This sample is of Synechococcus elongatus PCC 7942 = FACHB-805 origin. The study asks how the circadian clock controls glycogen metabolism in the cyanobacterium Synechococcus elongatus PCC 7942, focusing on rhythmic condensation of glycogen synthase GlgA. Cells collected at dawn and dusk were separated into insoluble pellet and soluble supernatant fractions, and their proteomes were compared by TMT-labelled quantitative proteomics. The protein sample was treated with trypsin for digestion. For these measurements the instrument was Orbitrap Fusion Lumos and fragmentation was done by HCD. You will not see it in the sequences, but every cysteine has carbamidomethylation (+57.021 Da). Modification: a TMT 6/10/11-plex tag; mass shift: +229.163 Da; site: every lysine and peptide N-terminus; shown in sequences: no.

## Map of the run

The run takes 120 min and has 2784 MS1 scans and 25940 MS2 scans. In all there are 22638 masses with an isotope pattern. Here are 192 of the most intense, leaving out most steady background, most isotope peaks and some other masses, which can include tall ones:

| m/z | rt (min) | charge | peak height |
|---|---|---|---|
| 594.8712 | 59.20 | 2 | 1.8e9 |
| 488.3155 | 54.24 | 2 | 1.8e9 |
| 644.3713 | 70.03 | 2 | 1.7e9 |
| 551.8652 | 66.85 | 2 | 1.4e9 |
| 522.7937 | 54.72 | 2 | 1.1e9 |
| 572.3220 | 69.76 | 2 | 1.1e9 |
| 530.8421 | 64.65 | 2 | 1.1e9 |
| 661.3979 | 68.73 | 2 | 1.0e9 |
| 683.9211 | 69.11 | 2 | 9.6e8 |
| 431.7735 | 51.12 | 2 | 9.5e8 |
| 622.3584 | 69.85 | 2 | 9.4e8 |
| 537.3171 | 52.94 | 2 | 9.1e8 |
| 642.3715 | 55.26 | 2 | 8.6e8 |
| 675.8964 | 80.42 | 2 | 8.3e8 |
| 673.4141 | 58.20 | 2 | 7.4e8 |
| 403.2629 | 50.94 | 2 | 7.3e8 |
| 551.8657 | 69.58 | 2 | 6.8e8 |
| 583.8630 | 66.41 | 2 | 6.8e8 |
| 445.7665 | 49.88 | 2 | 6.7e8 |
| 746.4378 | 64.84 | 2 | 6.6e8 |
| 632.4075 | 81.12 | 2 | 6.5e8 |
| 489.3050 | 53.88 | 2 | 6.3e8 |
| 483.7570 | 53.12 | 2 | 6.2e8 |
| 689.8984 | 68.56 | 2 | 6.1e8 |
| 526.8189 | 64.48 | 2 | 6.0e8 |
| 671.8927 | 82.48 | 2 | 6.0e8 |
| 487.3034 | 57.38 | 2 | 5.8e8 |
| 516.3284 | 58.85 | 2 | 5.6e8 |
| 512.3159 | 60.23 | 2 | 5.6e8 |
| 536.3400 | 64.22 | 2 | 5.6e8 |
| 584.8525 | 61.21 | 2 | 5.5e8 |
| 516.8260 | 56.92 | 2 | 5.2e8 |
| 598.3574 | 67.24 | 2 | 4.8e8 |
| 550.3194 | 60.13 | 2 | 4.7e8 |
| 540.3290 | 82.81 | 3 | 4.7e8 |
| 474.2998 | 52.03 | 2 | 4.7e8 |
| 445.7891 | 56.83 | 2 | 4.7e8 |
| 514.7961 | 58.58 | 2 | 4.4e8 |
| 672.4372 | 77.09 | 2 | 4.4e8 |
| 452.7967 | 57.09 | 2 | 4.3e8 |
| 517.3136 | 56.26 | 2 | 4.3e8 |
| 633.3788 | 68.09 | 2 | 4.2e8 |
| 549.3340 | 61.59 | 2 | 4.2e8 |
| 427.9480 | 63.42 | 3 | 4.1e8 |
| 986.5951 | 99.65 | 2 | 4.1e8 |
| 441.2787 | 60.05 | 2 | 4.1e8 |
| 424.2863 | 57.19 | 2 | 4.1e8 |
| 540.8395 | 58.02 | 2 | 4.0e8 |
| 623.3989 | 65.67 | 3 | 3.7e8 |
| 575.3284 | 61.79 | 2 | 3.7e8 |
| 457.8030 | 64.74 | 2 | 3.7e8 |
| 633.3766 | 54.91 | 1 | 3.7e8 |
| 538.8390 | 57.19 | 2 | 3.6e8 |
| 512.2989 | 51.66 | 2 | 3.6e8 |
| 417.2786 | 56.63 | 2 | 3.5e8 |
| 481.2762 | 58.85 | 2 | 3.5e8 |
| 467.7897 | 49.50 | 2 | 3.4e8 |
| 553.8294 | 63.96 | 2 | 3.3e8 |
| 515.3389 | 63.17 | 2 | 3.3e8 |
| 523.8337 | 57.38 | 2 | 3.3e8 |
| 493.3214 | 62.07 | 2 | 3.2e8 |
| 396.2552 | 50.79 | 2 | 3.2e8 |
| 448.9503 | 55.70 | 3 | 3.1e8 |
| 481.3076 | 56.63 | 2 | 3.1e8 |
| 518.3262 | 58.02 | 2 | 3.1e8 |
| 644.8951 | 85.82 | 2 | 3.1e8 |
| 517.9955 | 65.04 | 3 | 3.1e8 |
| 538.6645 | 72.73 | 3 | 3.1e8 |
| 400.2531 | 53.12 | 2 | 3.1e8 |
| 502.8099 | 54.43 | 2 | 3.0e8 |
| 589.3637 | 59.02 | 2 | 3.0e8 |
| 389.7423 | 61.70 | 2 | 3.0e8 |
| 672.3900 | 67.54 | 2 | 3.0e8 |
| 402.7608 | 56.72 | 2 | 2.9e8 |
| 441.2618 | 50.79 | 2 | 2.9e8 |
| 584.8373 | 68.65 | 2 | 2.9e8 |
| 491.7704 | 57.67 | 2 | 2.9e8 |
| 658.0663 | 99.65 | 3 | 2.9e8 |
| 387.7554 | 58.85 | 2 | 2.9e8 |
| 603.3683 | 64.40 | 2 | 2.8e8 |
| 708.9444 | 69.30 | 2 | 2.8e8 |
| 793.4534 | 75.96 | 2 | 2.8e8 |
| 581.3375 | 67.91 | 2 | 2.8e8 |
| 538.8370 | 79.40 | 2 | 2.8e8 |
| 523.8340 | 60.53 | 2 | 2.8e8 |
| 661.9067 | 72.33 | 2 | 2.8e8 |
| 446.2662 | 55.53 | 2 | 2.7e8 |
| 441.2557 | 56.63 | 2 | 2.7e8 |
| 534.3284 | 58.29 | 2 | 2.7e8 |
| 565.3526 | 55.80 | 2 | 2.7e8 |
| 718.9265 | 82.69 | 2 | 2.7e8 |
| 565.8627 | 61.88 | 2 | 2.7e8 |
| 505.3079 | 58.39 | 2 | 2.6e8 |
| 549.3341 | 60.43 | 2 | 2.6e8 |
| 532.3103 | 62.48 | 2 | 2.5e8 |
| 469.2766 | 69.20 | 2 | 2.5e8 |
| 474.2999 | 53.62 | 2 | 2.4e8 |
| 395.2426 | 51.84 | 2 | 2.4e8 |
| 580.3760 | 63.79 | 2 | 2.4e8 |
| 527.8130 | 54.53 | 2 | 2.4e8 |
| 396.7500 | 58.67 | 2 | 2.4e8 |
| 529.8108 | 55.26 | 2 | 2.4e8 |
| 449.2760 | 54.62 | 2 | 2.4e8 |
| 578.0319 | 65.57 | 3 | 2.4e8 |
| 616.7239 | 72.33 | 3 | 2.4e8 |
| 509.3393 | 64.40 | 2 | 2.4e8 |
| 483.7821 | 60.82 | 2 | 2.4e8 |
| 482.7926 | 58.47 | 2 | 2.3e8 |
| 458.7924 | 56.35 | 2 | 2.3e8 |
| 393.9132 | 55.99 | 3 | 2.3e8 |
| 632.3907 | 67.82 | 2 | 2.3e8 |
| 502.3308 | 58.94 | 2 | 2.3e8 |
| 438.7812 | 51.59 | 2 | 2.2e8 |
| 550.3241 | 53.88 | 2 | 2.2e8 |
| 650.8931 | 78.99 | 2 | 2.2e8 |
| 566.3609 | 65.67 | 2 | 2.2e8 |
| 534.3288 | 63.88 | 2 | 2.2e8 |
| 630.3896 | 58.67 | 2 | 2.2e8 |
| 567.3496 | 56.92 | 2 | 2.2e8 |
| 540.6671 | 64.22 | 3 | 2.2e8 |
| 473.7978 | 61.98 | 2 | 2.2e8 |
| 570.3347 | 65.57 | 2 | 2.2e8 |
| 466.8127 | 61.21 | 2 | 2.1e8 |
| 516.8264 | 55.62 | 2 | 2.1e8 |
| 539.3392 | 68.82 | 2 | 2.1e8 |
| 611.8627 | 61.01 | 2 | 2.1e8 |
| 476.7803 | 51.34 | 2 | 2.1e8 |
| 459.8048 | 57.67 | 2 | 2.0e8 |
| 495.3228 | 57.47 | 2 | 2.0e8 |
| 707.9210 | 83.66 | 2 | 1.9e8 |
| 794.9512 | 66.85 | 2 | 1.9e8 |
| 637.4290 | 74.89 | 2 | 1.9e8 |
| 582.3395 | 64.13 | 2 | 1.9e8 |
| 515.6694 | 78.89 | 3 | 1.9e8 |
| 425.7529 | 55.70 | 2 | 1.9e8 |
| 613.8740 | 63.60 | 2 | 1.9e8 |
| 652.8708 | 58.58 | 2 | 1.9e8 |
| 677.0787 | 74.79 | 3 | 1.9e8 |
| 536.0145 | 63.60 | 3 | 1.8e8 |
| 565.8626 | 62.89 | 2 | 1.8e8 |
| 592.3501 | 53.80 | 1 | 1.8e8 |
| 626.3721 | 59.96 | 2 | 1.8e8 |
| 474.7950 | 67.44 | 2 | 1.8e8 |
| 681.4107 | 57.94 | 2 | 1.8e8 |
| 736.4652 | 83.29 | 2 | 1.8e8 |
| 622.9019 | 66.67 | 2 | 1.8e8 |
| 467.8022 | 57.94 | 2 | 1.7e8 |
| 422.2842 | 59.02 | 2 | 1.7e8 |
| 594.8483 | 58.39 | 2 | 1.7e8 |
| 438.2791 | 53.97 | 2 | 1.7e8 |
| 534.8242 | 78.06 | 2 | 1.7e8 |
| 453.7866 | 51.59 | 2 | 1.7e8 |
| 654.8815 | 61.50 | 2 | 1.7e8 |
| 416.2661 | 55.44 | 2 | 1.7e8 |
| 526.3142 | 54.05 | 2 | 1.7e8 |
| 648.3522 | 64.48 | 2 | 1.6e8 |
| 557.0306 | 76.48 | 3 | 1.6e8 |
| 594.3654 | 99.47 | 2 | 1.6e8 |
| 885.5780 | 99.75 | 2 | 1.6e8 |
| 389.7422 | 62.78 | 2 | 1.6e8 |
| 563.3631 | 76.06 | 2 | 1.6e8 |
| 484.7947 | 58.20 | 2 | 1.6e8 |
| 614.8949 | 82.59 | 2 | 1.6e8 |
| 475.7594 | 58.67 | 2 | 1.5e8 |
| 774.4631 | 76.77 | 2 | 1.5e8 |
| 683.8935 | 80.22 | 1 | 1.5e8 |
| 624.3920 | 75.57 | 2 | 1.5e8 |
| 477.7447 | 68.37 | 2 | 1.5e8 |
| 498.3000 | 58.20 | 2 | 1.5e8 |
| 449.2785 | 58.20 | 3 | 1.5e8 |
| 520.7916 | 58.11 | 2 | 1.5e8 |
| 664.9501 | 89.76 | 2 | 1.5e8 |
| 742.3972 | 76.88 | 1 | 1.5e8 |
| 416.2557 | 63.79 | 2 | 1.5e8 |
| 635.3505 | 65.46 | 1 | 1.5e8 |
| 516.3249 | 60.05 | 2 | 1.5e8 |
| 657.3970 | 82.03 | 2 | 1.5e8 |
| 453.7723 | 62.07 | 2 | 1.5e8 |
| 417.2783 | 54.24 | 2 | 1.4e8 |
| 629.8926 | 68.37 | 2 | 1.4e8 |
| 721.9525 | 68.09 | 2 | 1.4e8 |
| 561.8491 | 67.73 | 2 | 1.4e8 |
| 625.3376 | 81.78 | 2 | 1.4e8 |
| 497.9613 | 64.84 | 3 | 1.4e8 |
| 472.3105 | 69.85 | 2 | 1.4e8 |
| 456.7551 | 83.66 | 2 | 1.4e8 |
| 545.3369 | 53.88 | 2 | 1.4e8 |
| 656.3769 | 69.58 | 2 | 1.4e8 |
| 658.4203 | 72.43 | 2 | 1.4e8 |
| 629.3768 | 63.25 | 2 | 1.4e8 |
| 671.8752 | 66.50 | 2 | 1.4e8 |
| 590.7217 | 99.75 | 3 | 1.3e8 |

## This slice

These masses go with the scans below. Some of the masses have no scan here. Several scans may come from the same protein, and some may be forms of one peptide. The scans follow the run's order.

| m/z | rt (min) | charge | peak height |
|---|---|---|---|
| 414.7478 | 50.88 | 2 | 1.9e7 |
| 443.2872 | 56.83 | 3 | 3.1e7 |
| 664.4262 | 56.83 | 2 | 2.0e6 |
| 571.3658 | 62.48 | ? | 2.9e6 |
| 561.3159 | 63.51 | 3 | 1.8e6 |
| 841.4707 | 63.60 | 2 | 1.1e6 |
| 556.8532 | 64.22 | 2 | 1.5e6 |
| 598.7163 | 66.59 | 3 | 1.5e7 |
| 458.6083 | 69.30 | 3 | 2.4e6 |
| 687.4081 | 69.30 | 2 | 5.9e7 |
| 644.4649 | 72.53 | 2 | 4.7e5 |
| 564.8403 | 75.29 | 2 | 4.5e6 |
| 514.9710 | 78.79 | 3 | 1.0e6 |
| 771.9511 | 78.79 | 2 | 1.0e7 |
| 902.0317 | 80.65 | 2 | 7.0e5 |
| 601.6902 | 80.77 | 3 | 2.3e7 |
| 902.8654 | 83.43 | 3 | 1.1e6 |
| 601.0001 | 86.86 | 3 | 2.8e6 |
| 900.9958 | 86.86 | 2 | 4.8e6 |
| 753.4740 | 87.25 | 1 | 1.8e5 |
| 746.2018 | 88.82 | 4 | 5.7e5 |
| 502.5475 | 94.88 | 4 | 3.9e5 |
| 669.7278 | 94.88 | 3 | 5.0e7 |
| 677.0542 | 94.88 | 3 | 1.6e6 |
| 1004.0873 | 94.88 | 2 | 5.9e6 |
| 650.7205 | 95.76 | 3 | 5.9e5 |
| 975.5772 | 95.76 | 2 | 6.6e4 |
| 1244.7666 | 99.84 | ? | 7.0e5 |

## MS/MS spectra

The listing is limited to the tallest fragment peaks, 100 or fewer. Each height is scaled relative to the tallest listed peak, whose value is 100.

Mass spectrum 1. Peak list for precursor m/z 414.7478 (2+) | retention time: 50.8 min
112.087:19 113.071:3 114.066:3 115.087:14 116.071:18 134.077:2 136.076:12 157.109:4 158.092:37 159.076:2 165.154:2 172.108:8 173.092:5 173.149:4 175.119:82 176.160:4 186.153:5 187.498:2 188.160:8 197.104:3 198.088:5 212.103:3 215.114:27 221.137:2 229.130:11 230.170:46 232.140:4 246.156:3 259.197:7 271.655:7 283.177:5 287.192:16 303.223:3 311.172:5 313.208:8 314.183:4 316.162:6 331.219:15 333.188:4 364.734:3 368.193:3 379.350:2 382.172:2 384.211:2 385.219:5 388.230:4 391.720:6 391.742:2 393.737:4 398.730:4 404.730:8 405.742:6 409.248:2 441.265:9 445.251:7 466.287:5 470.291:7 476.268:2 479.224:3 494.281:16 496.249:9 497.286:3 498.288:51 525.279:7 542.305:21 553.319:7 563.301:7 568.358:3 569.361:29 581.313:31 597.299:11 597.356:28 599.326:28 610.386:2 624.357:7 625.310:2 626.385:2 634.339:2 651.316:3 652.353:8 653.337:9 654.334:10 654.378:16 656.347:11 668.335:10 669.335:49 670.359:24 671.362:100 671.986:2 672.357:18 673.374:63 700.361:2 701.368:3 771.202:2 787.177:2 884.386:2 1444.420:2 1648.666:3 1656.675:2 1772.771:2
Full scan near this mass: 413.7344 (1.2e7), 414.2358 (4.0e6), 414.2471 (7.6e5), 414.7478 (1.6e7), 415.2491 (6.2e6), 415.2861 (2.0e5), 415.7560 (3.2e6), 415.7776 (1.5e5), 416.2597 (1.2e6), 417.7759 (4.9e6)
Best hit: GPGGVGR [almost certain, 99%]
Peak annotations:
175.119 y1
498.288 b4
230.170 tag ion
158.092 y1-NH3
569.361 a5
597.356 b5
215.114 y2-NH3
542.305 y6
112.087 imm(R-NH3)
287.192 b1
654.378 b6
441.265 b3
525.279 y6-NH3
470.291 a4
445.251 y5
259.197 a1
271.655 y6²⁺
405.742 prec-H2O²⁺
311.172 internal-PGGV
157.109 y1-H2O
314.183 y3-NH3
388.230 y4
232.140 y2
212.103 internal-PGG
368.193 internal-PGGVG
626.385 a6

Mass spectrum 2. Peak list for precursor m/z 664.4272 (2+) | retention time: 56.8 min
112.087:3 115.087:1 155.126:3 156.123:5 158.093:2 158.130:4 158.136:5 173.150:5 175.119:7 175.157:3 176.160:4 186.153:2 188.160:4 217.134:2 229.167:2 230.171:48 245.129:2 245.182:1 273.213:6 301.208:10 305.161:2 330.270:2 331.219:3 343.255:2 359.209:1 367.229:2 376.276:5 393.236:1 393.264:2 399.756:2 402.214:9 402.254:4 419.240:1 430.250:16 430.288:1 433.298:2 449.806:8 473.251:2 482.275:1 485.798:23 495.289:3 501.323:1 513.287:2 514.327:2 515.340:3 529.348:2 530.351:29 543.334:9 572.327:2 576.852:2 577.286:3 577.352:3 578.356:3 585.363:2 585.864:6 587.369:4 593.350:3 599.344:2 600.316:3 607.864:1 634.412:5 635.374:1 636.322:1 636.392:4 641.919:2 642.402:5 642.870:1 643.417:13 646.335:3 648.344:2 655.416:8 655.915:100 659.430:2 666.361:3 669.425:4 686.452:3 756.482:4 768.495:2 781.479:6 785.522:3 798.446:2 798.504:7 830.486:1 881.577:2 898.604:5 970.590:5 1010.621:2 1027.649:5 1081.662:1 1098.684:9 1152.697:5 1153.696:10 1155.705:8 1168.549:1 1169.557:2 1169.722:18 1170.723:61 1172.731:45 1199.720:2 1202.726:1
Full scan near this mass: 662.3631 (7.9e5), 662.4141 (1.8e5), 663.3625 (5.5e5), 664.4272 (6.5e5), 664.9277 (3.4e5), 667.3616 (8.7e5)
Best hit: AEIVRPGK [almost certain, 99%]
Peak annotations:
655.915 prec-NH3²⁺
230.171 tag ion
530.351 y3
430.250 b2
301.208 b1
543.334 b3
449.806 y6²⁺
655.416 prec-H2O²⁺
798.504 b5
781.479 b5-NH3
273.213 a1
642.402 b4
376.276 y1
898.604 y6
1027.649 y7
669.425 y4-NH3
402.254 a2
112.087 imm(R-NH3)
686.452 y4
785.522 y5
515.340 a3
399.756 b5²⁺
881.577 y6-NH3
768.495 y5-NH3
514.327 y7²⁺
433.298 y2
393.264 y5²⁺
1010.621 y7-NH3

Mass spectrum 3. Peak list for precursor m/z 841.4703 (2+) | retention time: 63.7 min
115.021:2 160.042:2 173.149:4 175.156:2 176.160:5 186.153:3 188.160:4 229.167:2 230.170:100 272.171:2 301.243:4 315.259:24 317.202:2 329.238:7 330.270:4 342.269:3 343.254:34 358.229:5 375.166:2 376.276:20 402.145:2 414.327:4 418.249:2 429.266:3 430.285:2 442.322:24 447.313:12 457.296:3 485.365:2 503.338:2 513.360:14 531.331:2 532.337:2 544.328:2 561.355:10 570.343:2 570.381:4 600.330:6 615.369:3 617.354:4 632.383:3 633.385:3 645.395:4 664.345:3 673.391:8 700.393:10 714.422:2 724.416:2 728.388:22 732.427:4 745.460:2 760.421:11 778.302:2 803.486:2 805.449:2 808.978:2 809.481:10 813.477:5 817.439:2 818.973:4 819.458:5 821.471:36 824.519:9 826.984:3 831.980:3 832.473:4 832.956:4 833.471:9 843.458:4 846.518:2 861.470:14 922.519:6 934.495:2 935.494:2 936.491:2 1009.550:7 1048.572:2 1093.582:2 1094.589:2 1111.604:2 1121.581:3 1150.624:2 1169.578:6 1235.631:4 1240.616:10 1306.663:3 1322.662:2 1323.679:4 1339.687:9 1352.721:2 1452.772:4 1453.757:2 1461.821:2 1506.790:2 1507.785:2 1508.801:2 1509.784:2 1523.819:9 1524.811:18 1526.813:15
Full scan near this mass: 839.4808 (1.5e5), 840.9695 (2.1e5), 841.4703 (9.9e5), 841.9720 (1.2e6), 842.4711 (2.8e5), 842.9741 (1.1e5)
Best hit: IVACSTPYNAK [almost certain, 99%]
Peak annotations:
230.170 tag ion
821.471 y5
343.254 b1
442.322 b2
315.259 a1
376.276 y1
513.360 b3
861.470 b6
447.313 y2
760.421 b5
1240.616 y9
561.355 y3
1339.687 y10
833.471 a6
673.391 b4
1009.550 y7
1169.578 y8
922.519 y6
832.956 prec-NH3²⁺
645.395 a4
843.458 b6-H2O
1235.631 b9
414.327 a2
732.427 a5
1306.663 b10
1121.581 b8
430.285 y2-NH3
375.166 internal-PYN
485.365 a3
1322.662 y10-NH3
724.416 y4
544.328 y3-NH3
1094.589 a8 iso1
1093.582 a8

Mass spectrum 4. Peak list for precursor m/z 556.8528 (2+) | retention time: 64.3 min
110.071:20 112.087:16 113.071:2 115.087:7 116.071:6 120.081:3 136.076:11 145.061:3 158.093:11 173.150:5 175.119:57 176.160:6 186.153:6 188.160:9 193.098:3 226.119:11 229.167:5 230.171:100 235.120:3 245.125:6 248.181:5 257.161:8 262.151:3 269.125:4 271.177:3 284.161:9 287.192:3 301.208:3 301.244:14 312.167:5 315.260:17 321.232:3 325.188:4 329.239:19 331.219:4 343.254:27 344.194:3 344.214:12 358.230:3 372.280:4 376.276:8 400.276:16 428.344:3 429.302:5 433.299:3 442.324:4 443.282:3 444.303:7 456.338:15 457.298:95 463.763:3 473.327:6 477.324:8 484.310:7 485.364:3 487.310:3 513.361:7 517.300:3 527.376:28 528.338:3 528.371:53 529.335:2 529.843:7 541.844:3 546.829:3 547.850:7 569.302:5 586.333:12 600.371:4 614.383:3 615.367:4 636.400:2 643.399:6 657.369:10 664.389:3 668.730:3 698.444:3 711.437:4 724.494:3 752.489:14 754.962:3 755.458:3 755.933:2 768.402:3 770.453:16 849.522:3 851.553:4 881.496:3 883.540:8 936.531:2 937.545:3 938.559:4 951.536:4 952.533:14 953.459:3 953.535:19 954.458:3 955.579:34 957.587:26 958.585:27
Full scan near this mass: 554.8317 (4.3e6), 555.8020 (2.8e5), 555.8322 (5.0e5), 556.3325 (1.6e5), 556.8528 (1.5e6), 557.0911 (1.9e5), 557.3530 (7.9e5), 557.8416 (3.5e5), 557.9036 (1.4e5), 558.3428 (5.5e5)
Best hit: LLAPQVSR [highly likely, 90%]
Peak annotations:
230.171 tag ion
175.119 y1
527.376 b3
343.254 b1
315.260 a1
112.087 imm(R-NH3)
770.453 y7
456.338 b2
752.489 b5
586.333 y5
158.093 y1-NH3
657.369 y6
547.850 prec-H2O²⁺
245.125 y2-NH3
569.302 y5-NH3
851.553 b6
325.188 internal-PQV
344.194 y3-NH3
262.151 y2
724.494 a5
428.344 a2

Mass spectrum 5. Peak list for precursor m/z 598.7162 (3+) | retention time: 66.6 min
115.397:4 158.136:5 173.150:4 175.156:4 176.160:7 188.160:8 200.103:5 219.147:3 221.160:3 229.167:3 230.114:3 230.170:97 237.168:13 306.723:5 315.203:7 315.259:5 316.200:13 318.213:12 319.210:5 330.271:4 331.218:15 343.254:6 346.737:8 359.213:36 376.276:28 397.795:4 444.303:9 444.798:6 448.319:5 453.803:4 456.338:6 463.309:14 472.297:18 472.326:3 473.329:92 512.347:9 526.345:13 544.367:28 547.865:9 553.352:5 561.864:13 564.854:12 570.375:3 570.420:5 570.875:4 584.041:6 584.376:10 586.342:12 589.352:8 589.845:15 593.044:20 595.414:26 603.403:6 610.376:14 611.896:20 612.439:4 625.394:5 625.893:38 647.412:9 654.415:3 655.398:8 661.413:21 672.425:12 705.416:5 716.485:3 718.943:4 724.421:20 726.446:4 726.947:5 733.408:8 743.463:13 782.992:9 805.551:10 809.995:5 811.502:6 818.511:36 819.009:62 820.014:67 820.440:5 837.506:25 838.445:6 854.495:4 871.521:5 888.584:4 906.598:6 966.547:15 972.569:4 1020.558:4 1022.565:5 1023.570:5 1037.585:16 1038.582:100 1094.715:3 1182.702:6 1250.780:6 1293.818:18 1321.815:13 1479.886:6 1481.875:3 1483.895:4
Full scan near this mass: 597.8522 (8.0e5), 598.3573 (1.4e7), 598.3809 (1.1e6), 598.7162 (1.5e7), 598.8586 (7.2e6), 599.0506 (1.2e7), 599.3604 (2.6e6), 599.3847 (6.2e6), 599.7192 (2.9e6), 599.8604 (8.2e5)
Best hit: LLRPLTQAQAPK [almost certain, 99%]
Peak annotations:
230.170 tag ion
473.329 y2
625.893 b9²⁺
376.276 y1
544.367 y3
595.414 b3-NH3
661.413 b10²⁺
593.044 prec-NH3³⁺
1293.818 a10
237.168 y2²⁺
743.463 y5
1321.815 b10
526.345 b7²⁺
561.864 b8²⁺
672.425 y4
805.551 b5-NH3
655.398 y4-NH3
346.737 b4-NH3²⁺
343.254 b1
906.598 b6-NH3
1250.780 b9
456.338 b2
1182.702 y9
306.723 b3²⁺
553.352 b8-NH3²⁺
726.947 y11²⁺ iso1
871.521 y6
315.259 a1
726.446 y11²⁺
972.569 y7
453.803 b6-NH3²⁺
612.439 b3
854.495 y6-NH3
654.415 y4-H2O

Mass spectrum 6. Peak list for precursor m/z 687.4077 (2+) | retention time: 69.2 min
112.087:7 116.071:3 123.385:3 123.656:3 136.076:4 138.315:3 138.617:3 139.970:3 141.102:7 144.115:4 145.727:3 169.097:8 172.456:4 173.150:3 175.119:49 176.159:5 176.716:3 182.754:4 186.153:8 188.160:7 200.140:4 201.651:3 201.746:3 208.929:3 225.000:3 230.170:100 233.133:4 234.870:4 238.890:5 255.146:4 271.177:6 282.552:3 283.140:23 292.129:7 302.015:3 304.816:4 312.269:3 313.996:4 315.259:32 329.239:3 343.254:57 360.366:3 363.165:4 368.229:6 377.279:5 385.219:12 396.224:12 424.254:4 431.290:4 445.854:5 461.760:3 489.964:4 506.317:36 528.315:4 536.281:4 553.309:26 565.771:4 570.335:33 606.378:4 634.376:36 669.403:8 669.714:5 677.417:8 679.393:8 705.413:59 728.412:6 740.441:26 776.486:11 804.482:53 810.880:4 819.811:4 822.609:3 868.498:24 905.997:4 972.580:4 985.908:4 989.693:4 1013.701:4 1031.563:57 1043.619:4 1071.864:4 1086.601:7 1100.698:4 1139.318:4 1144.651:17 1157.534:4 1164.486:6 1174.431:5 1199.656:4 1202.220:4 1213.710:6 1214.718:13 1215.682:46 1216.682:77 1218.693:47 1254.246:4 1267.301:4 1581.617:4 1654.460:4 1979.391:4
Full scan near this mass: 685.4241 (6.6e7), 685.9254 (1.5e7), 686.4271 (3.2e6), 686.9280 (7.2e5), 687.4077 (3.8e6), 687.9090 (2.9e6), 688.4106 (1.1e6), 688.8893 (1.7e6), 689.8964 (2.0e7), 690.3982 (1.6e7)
Best hit: LYQAVPANLR [almost certain, 99%]
Peak annotations:
230.170 tag ion
705.413 b4
1031.563 y9
343.254 b1
804.482 b5
175.119 y1
506.317 b2
634.376 b3
570.335 y5
315.259 a1
553.309 y5-NH3
740.441 y7
868.498 y8
283.140 internal-PAN
385.219 y3-NH3
396.224 internal-QAVP
776.486 a5
669.403 y6
169.097 internal-PA
677.417 a4
112.087 imm(R-NH3)
141.102 internal-PA-CO
292.129 internal-YQ
271.177 y2-NH3
606.378 a3
363.165 internal-YQA
972.580 b7
136.076 imm(Y)

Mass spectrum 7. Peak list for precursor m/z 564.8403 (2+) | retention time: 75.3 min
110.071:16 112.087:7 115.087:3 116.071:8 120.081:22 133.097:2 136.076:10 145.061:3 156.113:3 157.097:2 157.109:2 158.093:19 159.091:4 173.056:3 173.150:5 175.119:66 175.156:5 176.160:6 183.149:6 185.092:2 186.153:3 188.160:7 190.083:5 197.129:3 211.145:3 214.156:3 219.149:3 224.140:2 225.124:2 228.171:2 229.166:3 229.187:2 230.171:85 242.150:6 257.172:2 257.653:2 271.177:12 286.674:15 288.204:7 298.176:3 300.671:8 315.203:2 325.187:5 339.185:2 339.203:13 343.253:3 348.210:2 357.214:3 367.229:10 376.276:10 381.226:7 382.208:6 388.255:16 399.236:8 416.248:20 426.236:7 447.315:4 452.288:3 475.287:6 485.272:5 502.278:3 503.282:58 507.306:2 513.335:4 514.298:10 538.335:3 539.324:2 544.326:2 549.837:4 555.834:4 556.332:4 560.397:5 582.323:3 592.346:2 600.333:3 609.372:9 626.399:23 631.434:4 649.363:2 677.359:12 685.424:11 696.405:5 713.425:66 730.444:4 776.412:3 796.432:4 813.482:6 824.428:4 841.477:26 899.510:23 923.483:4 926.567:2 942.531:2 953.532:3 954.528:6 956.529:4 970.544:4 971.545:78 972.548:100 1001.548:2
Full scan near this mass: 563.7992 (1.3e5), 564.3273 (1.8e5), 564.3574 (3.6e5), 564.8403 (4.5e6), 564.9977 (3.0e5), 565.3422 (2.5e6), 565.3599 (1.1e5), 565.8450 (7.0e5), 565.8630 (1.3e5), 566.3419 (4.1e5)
Best hit: WSPIQLR [almost certain, 99%]
Peak annotations:
230.171 tag ion
713.425 b4
175.119 y1
503.282 b2
841.477 b5
626.399 y5
416.248 b1
158.093 y1-NH3
388.255 a1
339.203 internal-PIQ
271.177 y2-NH3
685.424 a4
609.372 y5-NH3
399.236 y3-NH3
112.087 imm(R-NH3)
288.204 y2
426.236 internal-SPIQ
813.482 a5
475.287 a2
485.272 b2-H2O
696.405 y6-NH3
556.332 prec-NH3²⁺
159.091 imm(W)
555.834 prec-H2O²⁺
452.288 internal-PIQL
298.176 internal-SPI
582.323 b3-H2O
600.333 b3
357.214 y6²⁺
157.109 y1-H2O
348.210 y6-H2O²⁺

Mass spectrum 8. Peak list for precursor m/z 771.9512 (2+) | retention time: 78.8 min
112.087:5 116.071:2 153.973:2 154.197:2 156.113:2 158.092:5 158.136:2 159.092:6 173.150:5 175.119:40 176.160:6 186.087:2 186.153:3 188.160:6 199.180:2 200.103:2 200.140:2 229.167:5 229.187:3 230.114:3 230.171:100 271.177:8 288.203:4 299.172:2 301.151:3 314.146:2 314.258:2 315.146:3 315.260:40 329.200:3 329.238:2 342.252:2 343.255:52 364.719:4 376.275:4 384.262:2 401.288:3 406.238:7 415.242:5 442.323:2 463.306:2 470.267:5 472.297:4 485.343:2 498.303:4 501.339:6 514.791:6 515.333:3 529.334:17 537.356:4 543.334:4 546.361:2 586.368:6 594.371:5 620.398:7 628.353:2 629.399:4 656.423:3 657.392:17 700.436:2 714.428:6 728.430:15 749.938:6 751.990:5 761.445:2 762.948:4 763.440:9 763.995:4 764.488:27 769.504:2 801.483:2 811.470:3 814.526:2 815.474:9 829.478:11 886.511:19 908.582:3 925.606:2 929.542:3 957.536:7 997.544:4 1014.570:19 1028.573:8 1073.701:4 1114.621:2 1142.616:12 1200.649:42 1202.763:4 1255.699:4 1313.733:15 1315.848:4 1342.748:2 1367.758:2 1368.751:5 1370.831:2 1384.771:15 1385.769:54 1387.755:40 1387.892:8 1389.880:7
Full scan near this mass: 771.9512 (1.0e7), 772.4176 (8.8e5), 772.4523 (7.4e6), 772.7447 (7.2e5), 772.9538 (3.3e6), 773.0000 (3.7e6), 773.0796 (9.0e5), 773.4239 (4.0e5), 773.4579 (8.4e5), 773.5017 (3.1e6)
Best hit: LWQATQANLLR [almost certain, 99%]
Peak annotations:
230.171 tag ion
343.255 b1
1200.649 y10
175.119 y1
315.260 a1
1014.570 y9
886.511 y8
657.392 b3
529.334 b2
728.430 b4
1142.616 b8
829.478 b5
763.440 prec-NH3²⁺
815.474 y7
1028.573 b7
271.177 y2-NH3
957.536 b6
159.092 imm(W)
714.428 y6
586.368 y5
501.339 a2
158.092 y1-NH3
112.087 imm(R-NH3)
629.399 a3
1255.699 b9
997.544 y9-NH3
498.303 y4-NH3
288.203 y2
762.948 prec-H2O²⁺
515.333 y4
401.288 y3
230.114 internal-TQ
301.151 internal-QAT
929.542 a6
811.470 b5-H2O
315.146 internal-WQ
186.087 internal-AN
384.262 y3-NH3
801.483 a5
299.172 internal-ANL
314.146 internal-QAN
1114.621 a8
700.436 a4
200.103 internal-QA

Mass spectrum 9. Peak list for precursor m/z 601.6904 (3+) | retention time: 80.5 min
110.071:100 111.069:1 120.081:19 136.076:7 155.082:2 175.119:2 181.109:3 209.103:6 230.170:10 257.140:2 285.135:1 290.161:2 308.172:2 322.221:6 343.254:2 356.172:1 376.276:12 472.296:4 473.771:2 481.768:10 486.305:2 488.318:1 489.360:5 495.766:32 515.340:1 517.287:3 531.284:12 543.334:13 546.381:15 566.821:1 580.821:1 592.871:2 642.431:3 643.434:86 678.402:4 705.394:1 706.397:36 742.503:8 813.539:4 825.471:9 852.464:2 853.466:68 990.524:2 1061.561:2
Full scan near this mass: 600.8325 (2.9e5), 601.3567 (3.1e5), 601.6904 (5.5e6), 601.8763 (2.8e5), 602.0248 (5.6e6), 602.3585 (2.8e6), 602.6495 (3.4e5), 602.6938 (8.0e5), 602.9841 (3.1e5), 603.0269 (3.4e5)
Best hit: LEAYFHAVPGLK [almost certain, 99%]
Peak annotations:
110.071 imm(H)
643.434 y4
853.466 b5
706.397 b4
495.766 b6²⁺
120.081 imm(F)
546.381 y3
543.334 b3
531.284 b7²⁺
376.276 y1
230.170 tag ion
825.471 a5
742.503 y5
136.076 imm(Y)
209.103 internal-HA
322.221 y4²⁺
489.360 y2
813.539 y6
678.402 a4
472.296 b2
181.109 internal-HA-CO
990.524 b6
257.140 internal-FH-CO
1061.561 b7
155.082 internal-PG
343.254 b1
308.172 internal-HAV
705.394 b11-H2O²⁺
285.135 internal-FH
356.172 internal-FHA
515.340 a3
580.821 b8²⁺

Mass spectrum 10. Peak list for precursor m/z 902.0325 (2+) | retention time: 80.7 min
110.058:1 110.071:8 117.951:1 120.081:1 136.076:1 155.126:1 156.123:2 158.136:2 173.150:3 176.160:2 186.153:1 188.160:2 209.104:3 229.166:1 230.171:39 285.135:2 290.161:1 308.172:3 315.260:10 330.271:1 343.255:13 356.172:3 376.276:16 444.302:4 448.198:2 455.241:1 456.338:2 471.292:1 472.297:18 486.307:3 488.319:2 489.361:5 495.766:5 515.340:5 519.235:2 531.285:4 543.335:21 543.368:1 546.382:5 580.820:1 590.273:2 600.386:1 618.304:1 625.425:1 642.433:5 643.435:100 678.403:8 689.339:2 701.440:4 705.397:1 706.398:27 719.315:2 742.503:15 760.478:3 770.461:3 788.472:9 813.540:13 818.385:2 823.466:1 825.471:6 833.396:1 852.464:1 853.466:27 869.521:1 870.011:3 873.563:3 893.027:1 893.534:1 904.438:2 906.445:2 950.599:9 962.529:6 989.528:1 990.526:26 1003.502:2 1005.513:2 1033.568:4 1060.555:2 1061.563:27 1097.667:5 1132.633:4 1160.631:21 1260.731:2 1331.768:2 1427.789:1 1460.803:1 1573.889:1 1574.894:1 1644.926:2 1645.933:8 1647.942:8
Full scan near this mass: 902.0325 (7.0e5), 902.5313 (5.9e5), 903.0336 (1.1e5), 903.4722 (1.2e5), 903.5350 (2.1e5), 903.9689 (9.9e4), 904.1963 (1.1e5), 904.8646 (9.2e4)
The same neutral mass as scan 9, at another charge and at about the same time. Recurring here: that scan's b7²⁺, b8²⁺, y1, y2, y3, y4, y5 and y6.
Best hit: LEAYFHAVPGLK [almost certain, 99%]
Peak annotations:
643.435 y4
230.171 tag ion
1061.563 b7
853.466 b5
706.398 b4
990.526 b6
543.335 b3
1160.631 b8
472.297 b2
376.276 y1
742.503 y5
813.540 y6
343.255 b1
315.260 a1
950.599 y7
678.403 a4
110.071 imm(H)
825.471 a5
962.529 a6
1097.667 y8
546.382 y3
495.766 b6²⁺
515.340 a3
489.361 y2
444.302 a2
531.285 b7²⁺
1033.568 a7
1132.633 a8
209.104 internal-HA
356.172 internal-FHA
308.172 internal-HAV
285.135 internal-FH
519.235 internal-AYFH
1260.731 y9
1331.768 y10
448.198 internal-YFH
580.820 b8²⁺
625.425 y4-H2O
120.081 imm(F)
136.076 imm(Y)
455.241 internal-FHAV
705.397 b11-H2O²⁺
1460.803 y11
1427.789 b11
893.534 prec-H2O²⁺ iso1
893.027 prec-H2O²⁺

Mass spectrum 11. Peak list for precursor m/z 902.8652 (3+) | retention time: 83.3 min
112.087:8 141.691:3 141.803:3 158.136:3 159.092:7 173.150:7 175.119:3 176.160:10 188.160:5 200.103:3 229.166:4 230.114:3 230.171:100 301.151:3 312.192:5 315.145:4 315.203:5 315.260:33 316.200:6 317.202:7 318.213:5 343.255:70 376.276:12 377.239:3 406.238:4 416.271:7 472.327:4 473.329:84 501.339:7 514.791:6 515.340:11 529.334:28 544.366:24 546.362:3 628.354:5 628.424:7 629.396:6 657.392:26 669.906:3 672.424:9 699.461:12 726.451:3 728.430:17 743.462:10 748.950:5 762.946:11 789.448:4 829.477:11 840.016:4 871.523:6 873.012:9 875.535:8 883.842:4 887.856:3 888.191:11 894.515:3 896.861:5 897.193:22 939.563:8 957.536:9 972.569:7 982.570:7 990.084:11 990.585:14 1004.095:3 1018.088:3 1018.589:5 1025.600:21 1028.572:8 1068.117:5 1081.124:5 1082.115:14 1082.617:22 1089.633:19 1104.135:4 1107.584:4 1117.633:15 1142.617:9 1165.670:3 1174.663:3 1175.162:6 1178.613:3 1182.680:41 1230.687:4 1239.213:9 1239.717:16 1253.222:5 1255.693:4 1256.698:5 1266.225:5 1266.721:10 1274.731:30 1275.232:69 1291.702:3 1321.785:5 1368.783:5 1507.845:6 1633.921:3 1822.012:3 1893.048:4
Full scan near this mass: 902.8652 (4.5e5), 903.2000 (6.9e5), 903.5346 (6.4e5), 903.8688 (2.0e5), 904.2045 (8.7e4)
Against scan 5, the neutral mass is about 912.45 Da heavier. Shared peaks include scan 5's y1, y2, y3, y4, y5, y6, y7 and y11²⁺. Shifted by that mass, divided by the ion's charge: that scan's b2 to 1368.783 (b10 here), b3²⁺ to 762.946 (b11²⁺ here), b7²⁺ to 982.570 (b15²⁺ here), b8²⁺ to 1018.088 (b16²⁺ here), b9²⁺ to 1082.115 (b17²⁺ here).
Best hit: LWQATQANLLRPLTQAQAPK [almost certain, 99%]
Peak annotations:
230.171 tag ion
473.329 y2
343.255 b1
315.260 a1
529.334 b2
657.392 b3
544.366 y3
1082.617 b17²⁺ iso1
897.193 prec-NH3³⁺
1025.600 y17²⁺
1089.633 y18²⁺
728.430 b4
1117.633 b18²⁺
990.585 y16²⁺ iso1
1082.115 b17²⁺
376.276 y1
829.477 b5
762.946 b11²⁺
990.084 y16²⁺
743.462 y5
1142.617 b8
957.536 b6
672.424 y4
112.087 imm(R-NH3)
1028.572 b7
875.535 y14²⁺
939.563 y15²⁺
982.570 b15²⁺
972.569 y7
159.092 imm(W)
501.339 a2
871.523 y6
629.396 a3
1018.589 b16²⁺ iso1
1368.783 b10
1321.785 y10-NH3
1081.124 y18-NH3²⁺
1256.698 b9 iso1
896.861 prec-H2O³⁺
312.192 internal-PLT
1255.693 b9
840.016 y13²⁺
315.145 internal-WQ
1018.088 b16²⁺
200.103 internal-QA
301.151 internal-QAT
726.451 y11²⁺
230.114 internal-TQ
1165.670 y9-NH3
669.906 y10²⁺

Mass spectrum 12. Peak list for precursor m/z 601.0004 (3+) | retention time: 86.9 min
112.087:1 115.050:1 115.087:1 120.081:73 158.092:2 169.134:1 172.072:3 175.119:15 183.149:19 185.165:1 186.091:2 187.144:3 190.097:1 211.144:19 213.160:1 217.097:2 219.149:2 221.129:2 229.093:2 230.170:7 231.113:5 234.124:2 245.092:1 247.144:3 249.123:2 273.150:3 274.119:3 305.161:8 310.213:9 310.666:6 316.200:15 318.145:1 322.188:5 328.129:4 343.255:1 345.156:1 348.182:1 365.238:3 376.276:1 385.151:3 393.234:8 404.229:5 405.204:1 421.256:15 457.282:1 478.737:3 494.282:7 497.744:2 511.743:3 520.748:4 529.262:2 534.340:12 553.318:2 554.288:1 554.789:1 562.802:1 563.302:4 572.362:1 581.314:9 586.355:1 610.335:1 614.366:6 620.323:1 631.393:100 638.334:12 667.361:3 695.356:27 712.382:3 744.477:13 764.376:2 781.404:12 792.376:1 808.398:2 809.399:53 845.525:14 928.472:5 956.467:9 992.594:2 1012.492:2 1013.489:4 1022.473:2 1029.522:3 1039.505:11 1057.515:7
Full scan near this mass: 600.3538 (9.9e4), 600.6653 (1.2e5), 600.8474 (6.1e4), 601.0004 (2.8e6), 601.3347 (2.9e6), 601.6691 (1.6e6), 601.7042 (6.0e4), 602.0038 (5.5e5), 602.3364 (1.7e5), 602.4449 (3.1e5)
Best hit: YTSGGNFTIPIVFR [almost certain, 99%]
Peak annotations:
631.393 y5
120.081 imm(F)
809.399 b6
695.356 b5
183.149 internal-IP-CO
211.144 internal-IP
421.256 y3
316.200 y5²⁺
175.119 y1
845.525 y7
744.477 y6
781.404 a6
638.334 b4
534.340 y4
1039.505 b8-H2O
956.467 b7
581.314 b3
310.213 internal-PIV
305.161 y2-NH3
393.234 b1
230.170 tag ion
1057.515 b8
494.282 b2
614.366 y5-NH3
928.472 a7
231.113 internal-FT-H2O
322.188 y2
404.229 y3-NH3
563.302 b3-H2O
247.144 internal-VF
667.361 a5
172.072 internal-GN
365.238 a1
1029.522 a8
229.093 internal-GGN
219.149 internal-VF-CO
249.123 internal-FT
158.092 y1-NH3
992.594 y8
553.318 a3
221.129 internal-FT-CO
115.050 internal-GG
620.323 b4-H2O
610.335 a4
457.282 internal-PIVF
185.165 internal-IV-CO
792.376 b6-NH3
112.087 imm(R-NH3)
213.160 internal-IV

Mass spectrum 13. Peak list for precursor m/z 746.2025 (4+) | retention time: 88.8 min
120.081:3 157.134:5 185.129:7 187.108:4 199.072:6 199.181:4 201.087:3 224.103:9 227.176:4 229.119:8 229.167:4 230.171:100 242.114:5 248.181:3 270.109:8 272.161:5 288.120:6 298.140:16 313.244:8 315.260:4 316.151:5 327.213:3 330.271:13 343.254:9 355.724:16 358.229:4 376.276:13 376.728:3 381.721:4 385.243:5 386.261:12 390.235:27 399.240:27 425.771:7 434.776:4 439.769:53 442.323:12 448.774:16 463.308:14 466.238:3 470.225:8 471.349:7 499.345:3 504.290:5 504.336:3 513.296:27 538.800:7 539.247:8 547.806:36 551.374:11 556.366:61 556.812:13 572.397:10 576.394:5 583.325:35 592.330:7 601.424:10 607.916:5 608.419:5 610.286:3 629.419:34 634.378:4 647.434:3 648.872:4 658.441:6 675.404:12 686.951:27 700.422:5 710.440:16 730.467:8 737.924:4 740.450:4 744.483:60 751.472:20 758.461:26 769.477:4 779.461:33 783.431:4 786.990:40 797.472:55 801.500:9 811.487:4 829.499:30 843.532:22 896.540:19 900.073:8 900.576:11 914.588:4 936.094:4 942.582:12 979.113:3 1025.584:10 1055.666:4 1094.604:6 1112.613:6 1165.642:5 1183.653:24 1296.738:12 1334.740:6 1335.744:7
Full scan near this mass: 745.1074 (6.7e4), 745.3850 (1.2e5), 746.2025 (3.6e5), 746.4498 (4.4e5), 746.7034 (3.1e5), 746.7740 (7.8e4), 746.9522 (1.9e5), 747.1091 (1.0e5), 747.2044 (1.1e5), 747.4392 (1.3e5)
Best hit: LVNPGSVESALLAEGTLKPAISK [almost certain, 99%]
Peak annotations:
230.171 tag ion
556.366 b3
744.483 y5
797.472 b6
786.990 y11²⁺
629.419 y4-H2O
779.461 b6-H2O
686.951 y9²⁺
1183.653 b10
843.532 y12²⁺
751.472 y10²⁺
896.540 b7
298.140 internal-SVE-H2O
710.440 b5
463.308 y2
376.276 y1
1296.738 b11
442.323 b2
551.374 y6²⁺
900.576 y13²⁺ iso1
1025.584 b8
572.397 internal-TLK
343.254 b1
224.103 internal-PGS-H2O
900.073 y13²⁺
270.109 internal-ESA-H2O
229.119 internal-VE
470.225 internal-PGSVE
185.129 internal-AL
471.349 internal-LK
658.441 y8²⁺
1112.613 b9
1094.604 b9-H2O
288.120 internal-ESA
608.419 y7²⁺ iso1
316.151 internal-SVE
157.134 internal-AL-CO
607.916 y7²⁺
385.243 internal-SALL
272.161 internal-SAL
576.394 y3
1165.642 b10-H2O
242.114 internal-PGS
199.181 internal-LL-CO
227.176 internal-LL
769.477 a6
315.260 a1
187.108 internal-SV
979.113 y15²⁺
201.087 internal-AE
647.434 y4

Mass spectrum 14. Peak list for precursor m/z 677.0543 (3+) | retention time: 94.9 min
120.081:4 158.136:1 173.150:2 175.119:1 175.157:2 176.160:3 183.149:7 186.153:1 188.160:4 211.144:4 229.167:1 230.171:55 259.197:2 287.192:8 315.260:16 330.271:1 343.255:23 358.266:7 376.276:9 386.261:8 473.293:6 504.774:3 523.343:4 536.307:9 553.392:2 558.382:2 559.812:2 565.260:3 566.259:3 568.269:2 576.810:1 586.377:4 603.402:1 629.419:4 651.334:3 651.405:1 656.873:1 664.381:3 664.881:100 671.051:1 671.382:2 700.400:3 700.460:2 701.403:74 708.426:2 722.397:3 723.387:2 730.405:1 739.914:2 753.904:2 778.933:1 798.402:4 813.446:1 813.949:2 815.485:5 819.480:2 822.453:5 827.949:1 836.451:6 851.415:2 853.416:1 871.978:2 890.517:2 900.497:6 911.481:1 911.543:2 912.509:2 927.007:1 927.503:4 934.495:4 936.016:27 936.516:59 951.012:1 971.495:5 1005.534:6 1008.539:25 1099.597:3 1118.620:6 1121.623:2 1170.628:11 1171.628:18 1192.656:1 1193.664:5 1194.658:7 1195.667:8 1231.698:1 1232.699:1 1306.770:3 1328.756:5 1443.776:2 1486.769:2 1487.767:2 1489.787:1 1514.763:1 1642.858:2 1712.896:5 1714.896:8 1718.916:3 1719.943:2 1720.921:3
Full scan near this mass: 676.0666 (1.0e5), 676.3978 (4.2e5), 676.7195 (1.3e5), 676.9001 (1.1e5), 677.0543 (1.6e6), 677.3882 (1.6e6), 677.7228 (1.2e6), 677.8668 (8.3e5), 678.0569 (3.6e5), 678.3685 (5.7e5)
Best hit: not identified

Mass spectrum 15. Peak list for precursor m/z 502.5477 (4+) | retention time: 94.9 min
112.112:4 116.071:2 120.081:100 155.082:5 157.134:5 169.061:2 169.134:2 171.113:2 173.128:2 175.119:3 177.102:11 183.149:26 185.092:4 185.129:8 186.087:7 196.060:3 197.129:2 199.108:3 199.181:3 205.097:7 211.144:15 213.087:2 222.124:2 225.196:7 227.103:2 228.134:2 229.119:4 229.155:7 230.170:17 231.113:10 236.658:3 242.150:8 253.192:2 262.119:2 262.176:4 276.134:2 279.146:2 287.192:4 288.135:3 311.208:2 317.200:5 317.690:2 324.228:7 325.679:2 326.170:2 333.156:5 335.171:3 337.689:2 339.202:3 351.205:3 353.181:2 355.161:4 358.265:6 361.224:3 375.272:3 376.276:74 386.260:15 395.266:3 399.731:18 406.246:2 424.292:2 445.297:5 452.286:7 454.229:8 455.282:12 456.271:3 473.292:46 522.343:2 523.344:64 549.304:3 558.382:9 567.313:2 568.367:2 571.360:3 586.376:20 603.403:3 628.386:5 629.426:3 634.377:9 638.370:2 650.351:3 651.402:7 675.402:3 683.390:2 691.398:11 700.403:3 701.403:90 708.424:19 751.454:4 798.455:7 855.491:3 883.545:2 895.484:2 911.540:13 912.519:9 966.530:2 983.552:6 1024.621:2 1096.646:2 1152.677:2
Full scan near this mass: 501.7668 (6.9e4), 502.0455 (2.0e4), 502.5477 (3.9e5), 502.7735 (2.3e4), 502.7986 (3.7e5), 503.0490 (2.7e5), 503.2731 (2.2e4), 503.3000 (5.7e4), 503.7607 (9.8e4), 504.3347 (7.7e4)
Best hit: GVSLDPILAGFGQFK [almost certain, 99%]
Peak annotations:
120.081 imm(F)
701.403 b5
376.276 y1
523.344 y2
473.292 b3
183.149 internal-PI-CO
586.376 b4
708.424 y4
230.170 tag ion
211.144 internal-PI
386.260 b2
911.540 b7
455.282 b3-H2O
691.398 y4-NH3
177.102 internal-GF-CO
634.377 y3-NH3
912.519 y6
558.382 a4
242.150 internal-LAG
185.129 internal-LA
798.455 b6
452.286 internal-PILAG
205.097 internal-GF
324.228 internal-PIL
186.087 internal-GQ
651.402 y3
358.265 a2
983.552 y7
445.297 a3
157.134 internal-LA-CO
333.156 internal-FGQ
287.192 b1
262.176 y2²⁺
229.119 internal-LD
185.092 internal-DP-CO
855.491 y5
395.266 internal-PILA
883.545 a7
326.170 internal-LDP
1096.646 y8
966.530 y7-NH3
262.119 internal-GFG
276.134 internal-QF
895.484 y6-NH3
317.690 y3-NH3²⁺
568.367 b4-H2O
213.087 internal-DP
1024.621 b8
1152.677 b10
683.390 b5-H2O

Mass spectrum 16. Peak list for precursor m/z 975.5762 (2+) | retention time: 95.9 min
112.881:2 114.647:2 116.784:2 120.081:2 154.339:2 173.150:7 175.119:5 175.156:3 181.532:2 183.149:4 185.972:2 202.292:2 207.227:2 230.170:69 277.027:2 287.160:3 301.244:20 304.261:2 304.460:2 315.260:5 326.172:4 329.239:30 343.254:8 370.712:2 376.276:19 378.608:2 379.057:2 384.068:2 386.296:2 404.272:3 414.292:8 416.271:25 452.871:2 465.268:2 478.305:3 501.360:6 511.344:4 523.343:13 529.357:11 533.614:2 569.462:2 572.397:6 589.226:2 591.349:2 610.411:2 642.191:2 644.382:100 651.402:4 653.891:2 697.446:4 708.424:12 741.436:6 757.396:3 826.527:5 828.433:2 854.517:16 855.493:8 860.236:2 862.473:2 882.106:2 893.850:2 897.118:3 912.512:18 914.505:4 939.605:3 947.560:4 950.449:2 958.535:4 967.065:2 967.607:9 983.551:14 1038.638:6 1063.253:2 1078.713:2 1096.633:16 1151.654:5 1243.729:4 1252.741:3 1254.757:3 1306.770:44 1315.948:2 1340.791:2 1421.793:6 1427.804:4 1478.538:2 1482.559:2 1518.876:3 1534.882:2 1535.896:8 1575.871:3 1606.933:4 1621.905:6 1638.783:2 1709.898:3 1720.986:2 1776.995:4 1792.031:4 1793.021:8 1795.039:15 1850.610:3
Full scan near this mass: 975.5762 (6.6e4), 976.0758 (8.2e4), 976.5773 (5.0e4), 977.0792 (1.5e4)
Compared with scan 15, the neutral mass is about 57.02 Da lighter. The peaks in common include scan 15's y1, y2, y3, y4, y5, y6, y7 and y8. Shifted by that mass: scan 15's b2 to 329.239 (b1 here), b3 to 416.271 (b2 here), b4 to 529.357 (b3 here), b5 to 644.382 (b4 here), b6 to 741.436 (b5 here).
Best hit: VSLDPILAGFGQFK [almost certain, 99%]
Peak annotations:
644.382 b4
230.170 tag ion
1306.770 y10
329.239 b1
416.271 b2
301.244 a1
376.276 y1
912.512 y6
1096.633 y8
854.517 b6
983.551 y7
523.343 y2
708.424 y4
529.357 b3
967.607 b7
855.493 y5
501.360 a3
1421.793 y11
1038.638 b8
1621.905 y13
741.436 b5
826.527 a6
651.402 y3
1427.804 b12
511.344 b3-H2O
326.172 internal-LDP
939.605 a7
1534.882 y12
967.065 prec-NH3²⁺
653.891 y10²⁺
120.081 imm(F)

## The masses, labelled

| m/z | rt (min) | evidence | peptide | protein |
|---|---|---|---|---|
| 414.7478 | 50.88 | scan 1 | GPGGVGR | Pyruvate/2-oxoglutarate dehydrogenase complex dehydrogenase (E1) component (Q31RZ4) |
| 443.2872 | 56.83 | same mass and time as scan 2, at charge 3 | AEIVRPGK | Pyruvate/2-oxoglutarate dehydrogenase complex dehydrogenase (E1) component (Q31RZ4) |
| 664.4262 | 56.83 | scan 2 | AEIVRPGK | Pyruvate/2-oxoglutarate dehydrogenase complex dehydrogenase (E1) component (Q31RZ4) |
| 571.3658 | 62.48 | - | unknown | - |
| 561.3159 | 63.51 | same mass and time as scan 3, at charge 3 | IVACSTPYNAK | Pyruvate/2-oxoglutarate dehydrogenase complex dehydrogenase (E1) component (Q31RZ4) |
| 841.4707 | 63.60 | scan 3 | IVACSTPYNAK | Pyruvate/2-oxoglutarate dehydrogenase complex dehydrogenase (E1) component (Q31RZ4) |
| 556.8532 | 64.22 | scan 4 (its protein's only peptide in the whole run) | LLAPQVSR | ldpA (rests on one peptide) |
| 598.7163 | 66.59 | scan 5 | LLRPLTQAQAPK | idiA |
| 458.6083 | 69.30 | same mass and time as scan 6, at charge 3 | LYQAVPANLR | idiA |
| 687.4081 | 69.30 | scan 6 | LYQAVPANLR | idiA |
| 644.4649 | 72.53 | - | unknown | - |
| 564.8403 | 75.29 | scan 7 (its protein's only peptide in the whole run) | WSPIQLR | Fe2OG dioxygenase domain-containing protein (Q31NP3) (rests on one peptide) |
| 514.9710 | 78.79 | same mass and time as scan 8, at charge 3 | LWQATQANLLR | idiA |
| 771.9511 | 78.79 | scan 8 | LWQATQANLLR | idiA |
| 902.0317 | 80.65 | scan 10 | LEAYFHAVPGLK | Pyruvate/2-oxoglutarate dehydrogenase complex dehydrogenase (E1) component (Q31RZ4) |
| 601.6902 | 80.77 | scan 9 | LEAYFHAVPGLK | Pyruvate/2-oxoglutarate dehydrogenase complex dehydrogenase (E1) component (Q31RZ4) |
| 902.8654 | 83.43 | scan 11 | LWQATQANLLRPLTQAQAPK | idiA |
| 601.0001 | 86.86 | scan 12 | YTSGGNFTIPIVFR | Pyruvate/2-oxoglutarate dehydrogenase complex dehydrogenase (E1) component (Q31RZ4) |
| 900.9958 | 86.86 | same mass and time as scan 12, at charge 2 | YTSGGNFTIPIVFR | Pyruvate/2-oxoglutarate dehydrogenase complex dehydrogenase (E1) component (Q31RZ4) |
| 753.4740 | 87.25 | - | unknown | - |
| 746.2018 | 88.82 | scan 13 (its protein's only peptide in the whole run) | LVNPGSVESALLAEGTLKPAISK | Nucleotide binding protein, PINc (Q31KK6) (rests on one peptide) |
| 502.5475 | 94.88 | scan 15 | GVSLDPILAGFGQFK | idiA |
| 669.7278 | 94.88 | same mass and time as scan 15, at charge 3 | GVSLDPILAGFGQFK | idiA |
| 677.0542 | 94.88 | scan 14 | unknown | - |
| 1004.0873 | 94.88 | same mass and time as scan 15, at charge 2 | GVSLDPILAGFGQFK | idiA |
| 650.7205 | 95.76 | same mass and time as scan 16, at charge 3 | VSLDPILAGFGQFK | idiA |
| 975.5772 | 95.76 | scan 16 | VSLDPILAGFGQFK | idiA |
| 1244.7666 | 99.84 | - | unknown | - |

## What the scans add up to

- Scans 1, 2, 3, 9, 10 and 12: 5 peptides of Pyruvate/2-oxoglutarate dehydrogenase complex dehydrogenase (E1) component (Synpcc7942_0143, Q31RZ4). These scans cover residues 102-122, 132-154 and 194-201 of its 326 residues.
- Scans 5, 6, 8, 11, 15 and 16: 6 peptides of Iron deficiency-induced protein A (idiA, Q31L64). These scans cover residues 101-130 and 317-331 of its 357 residues.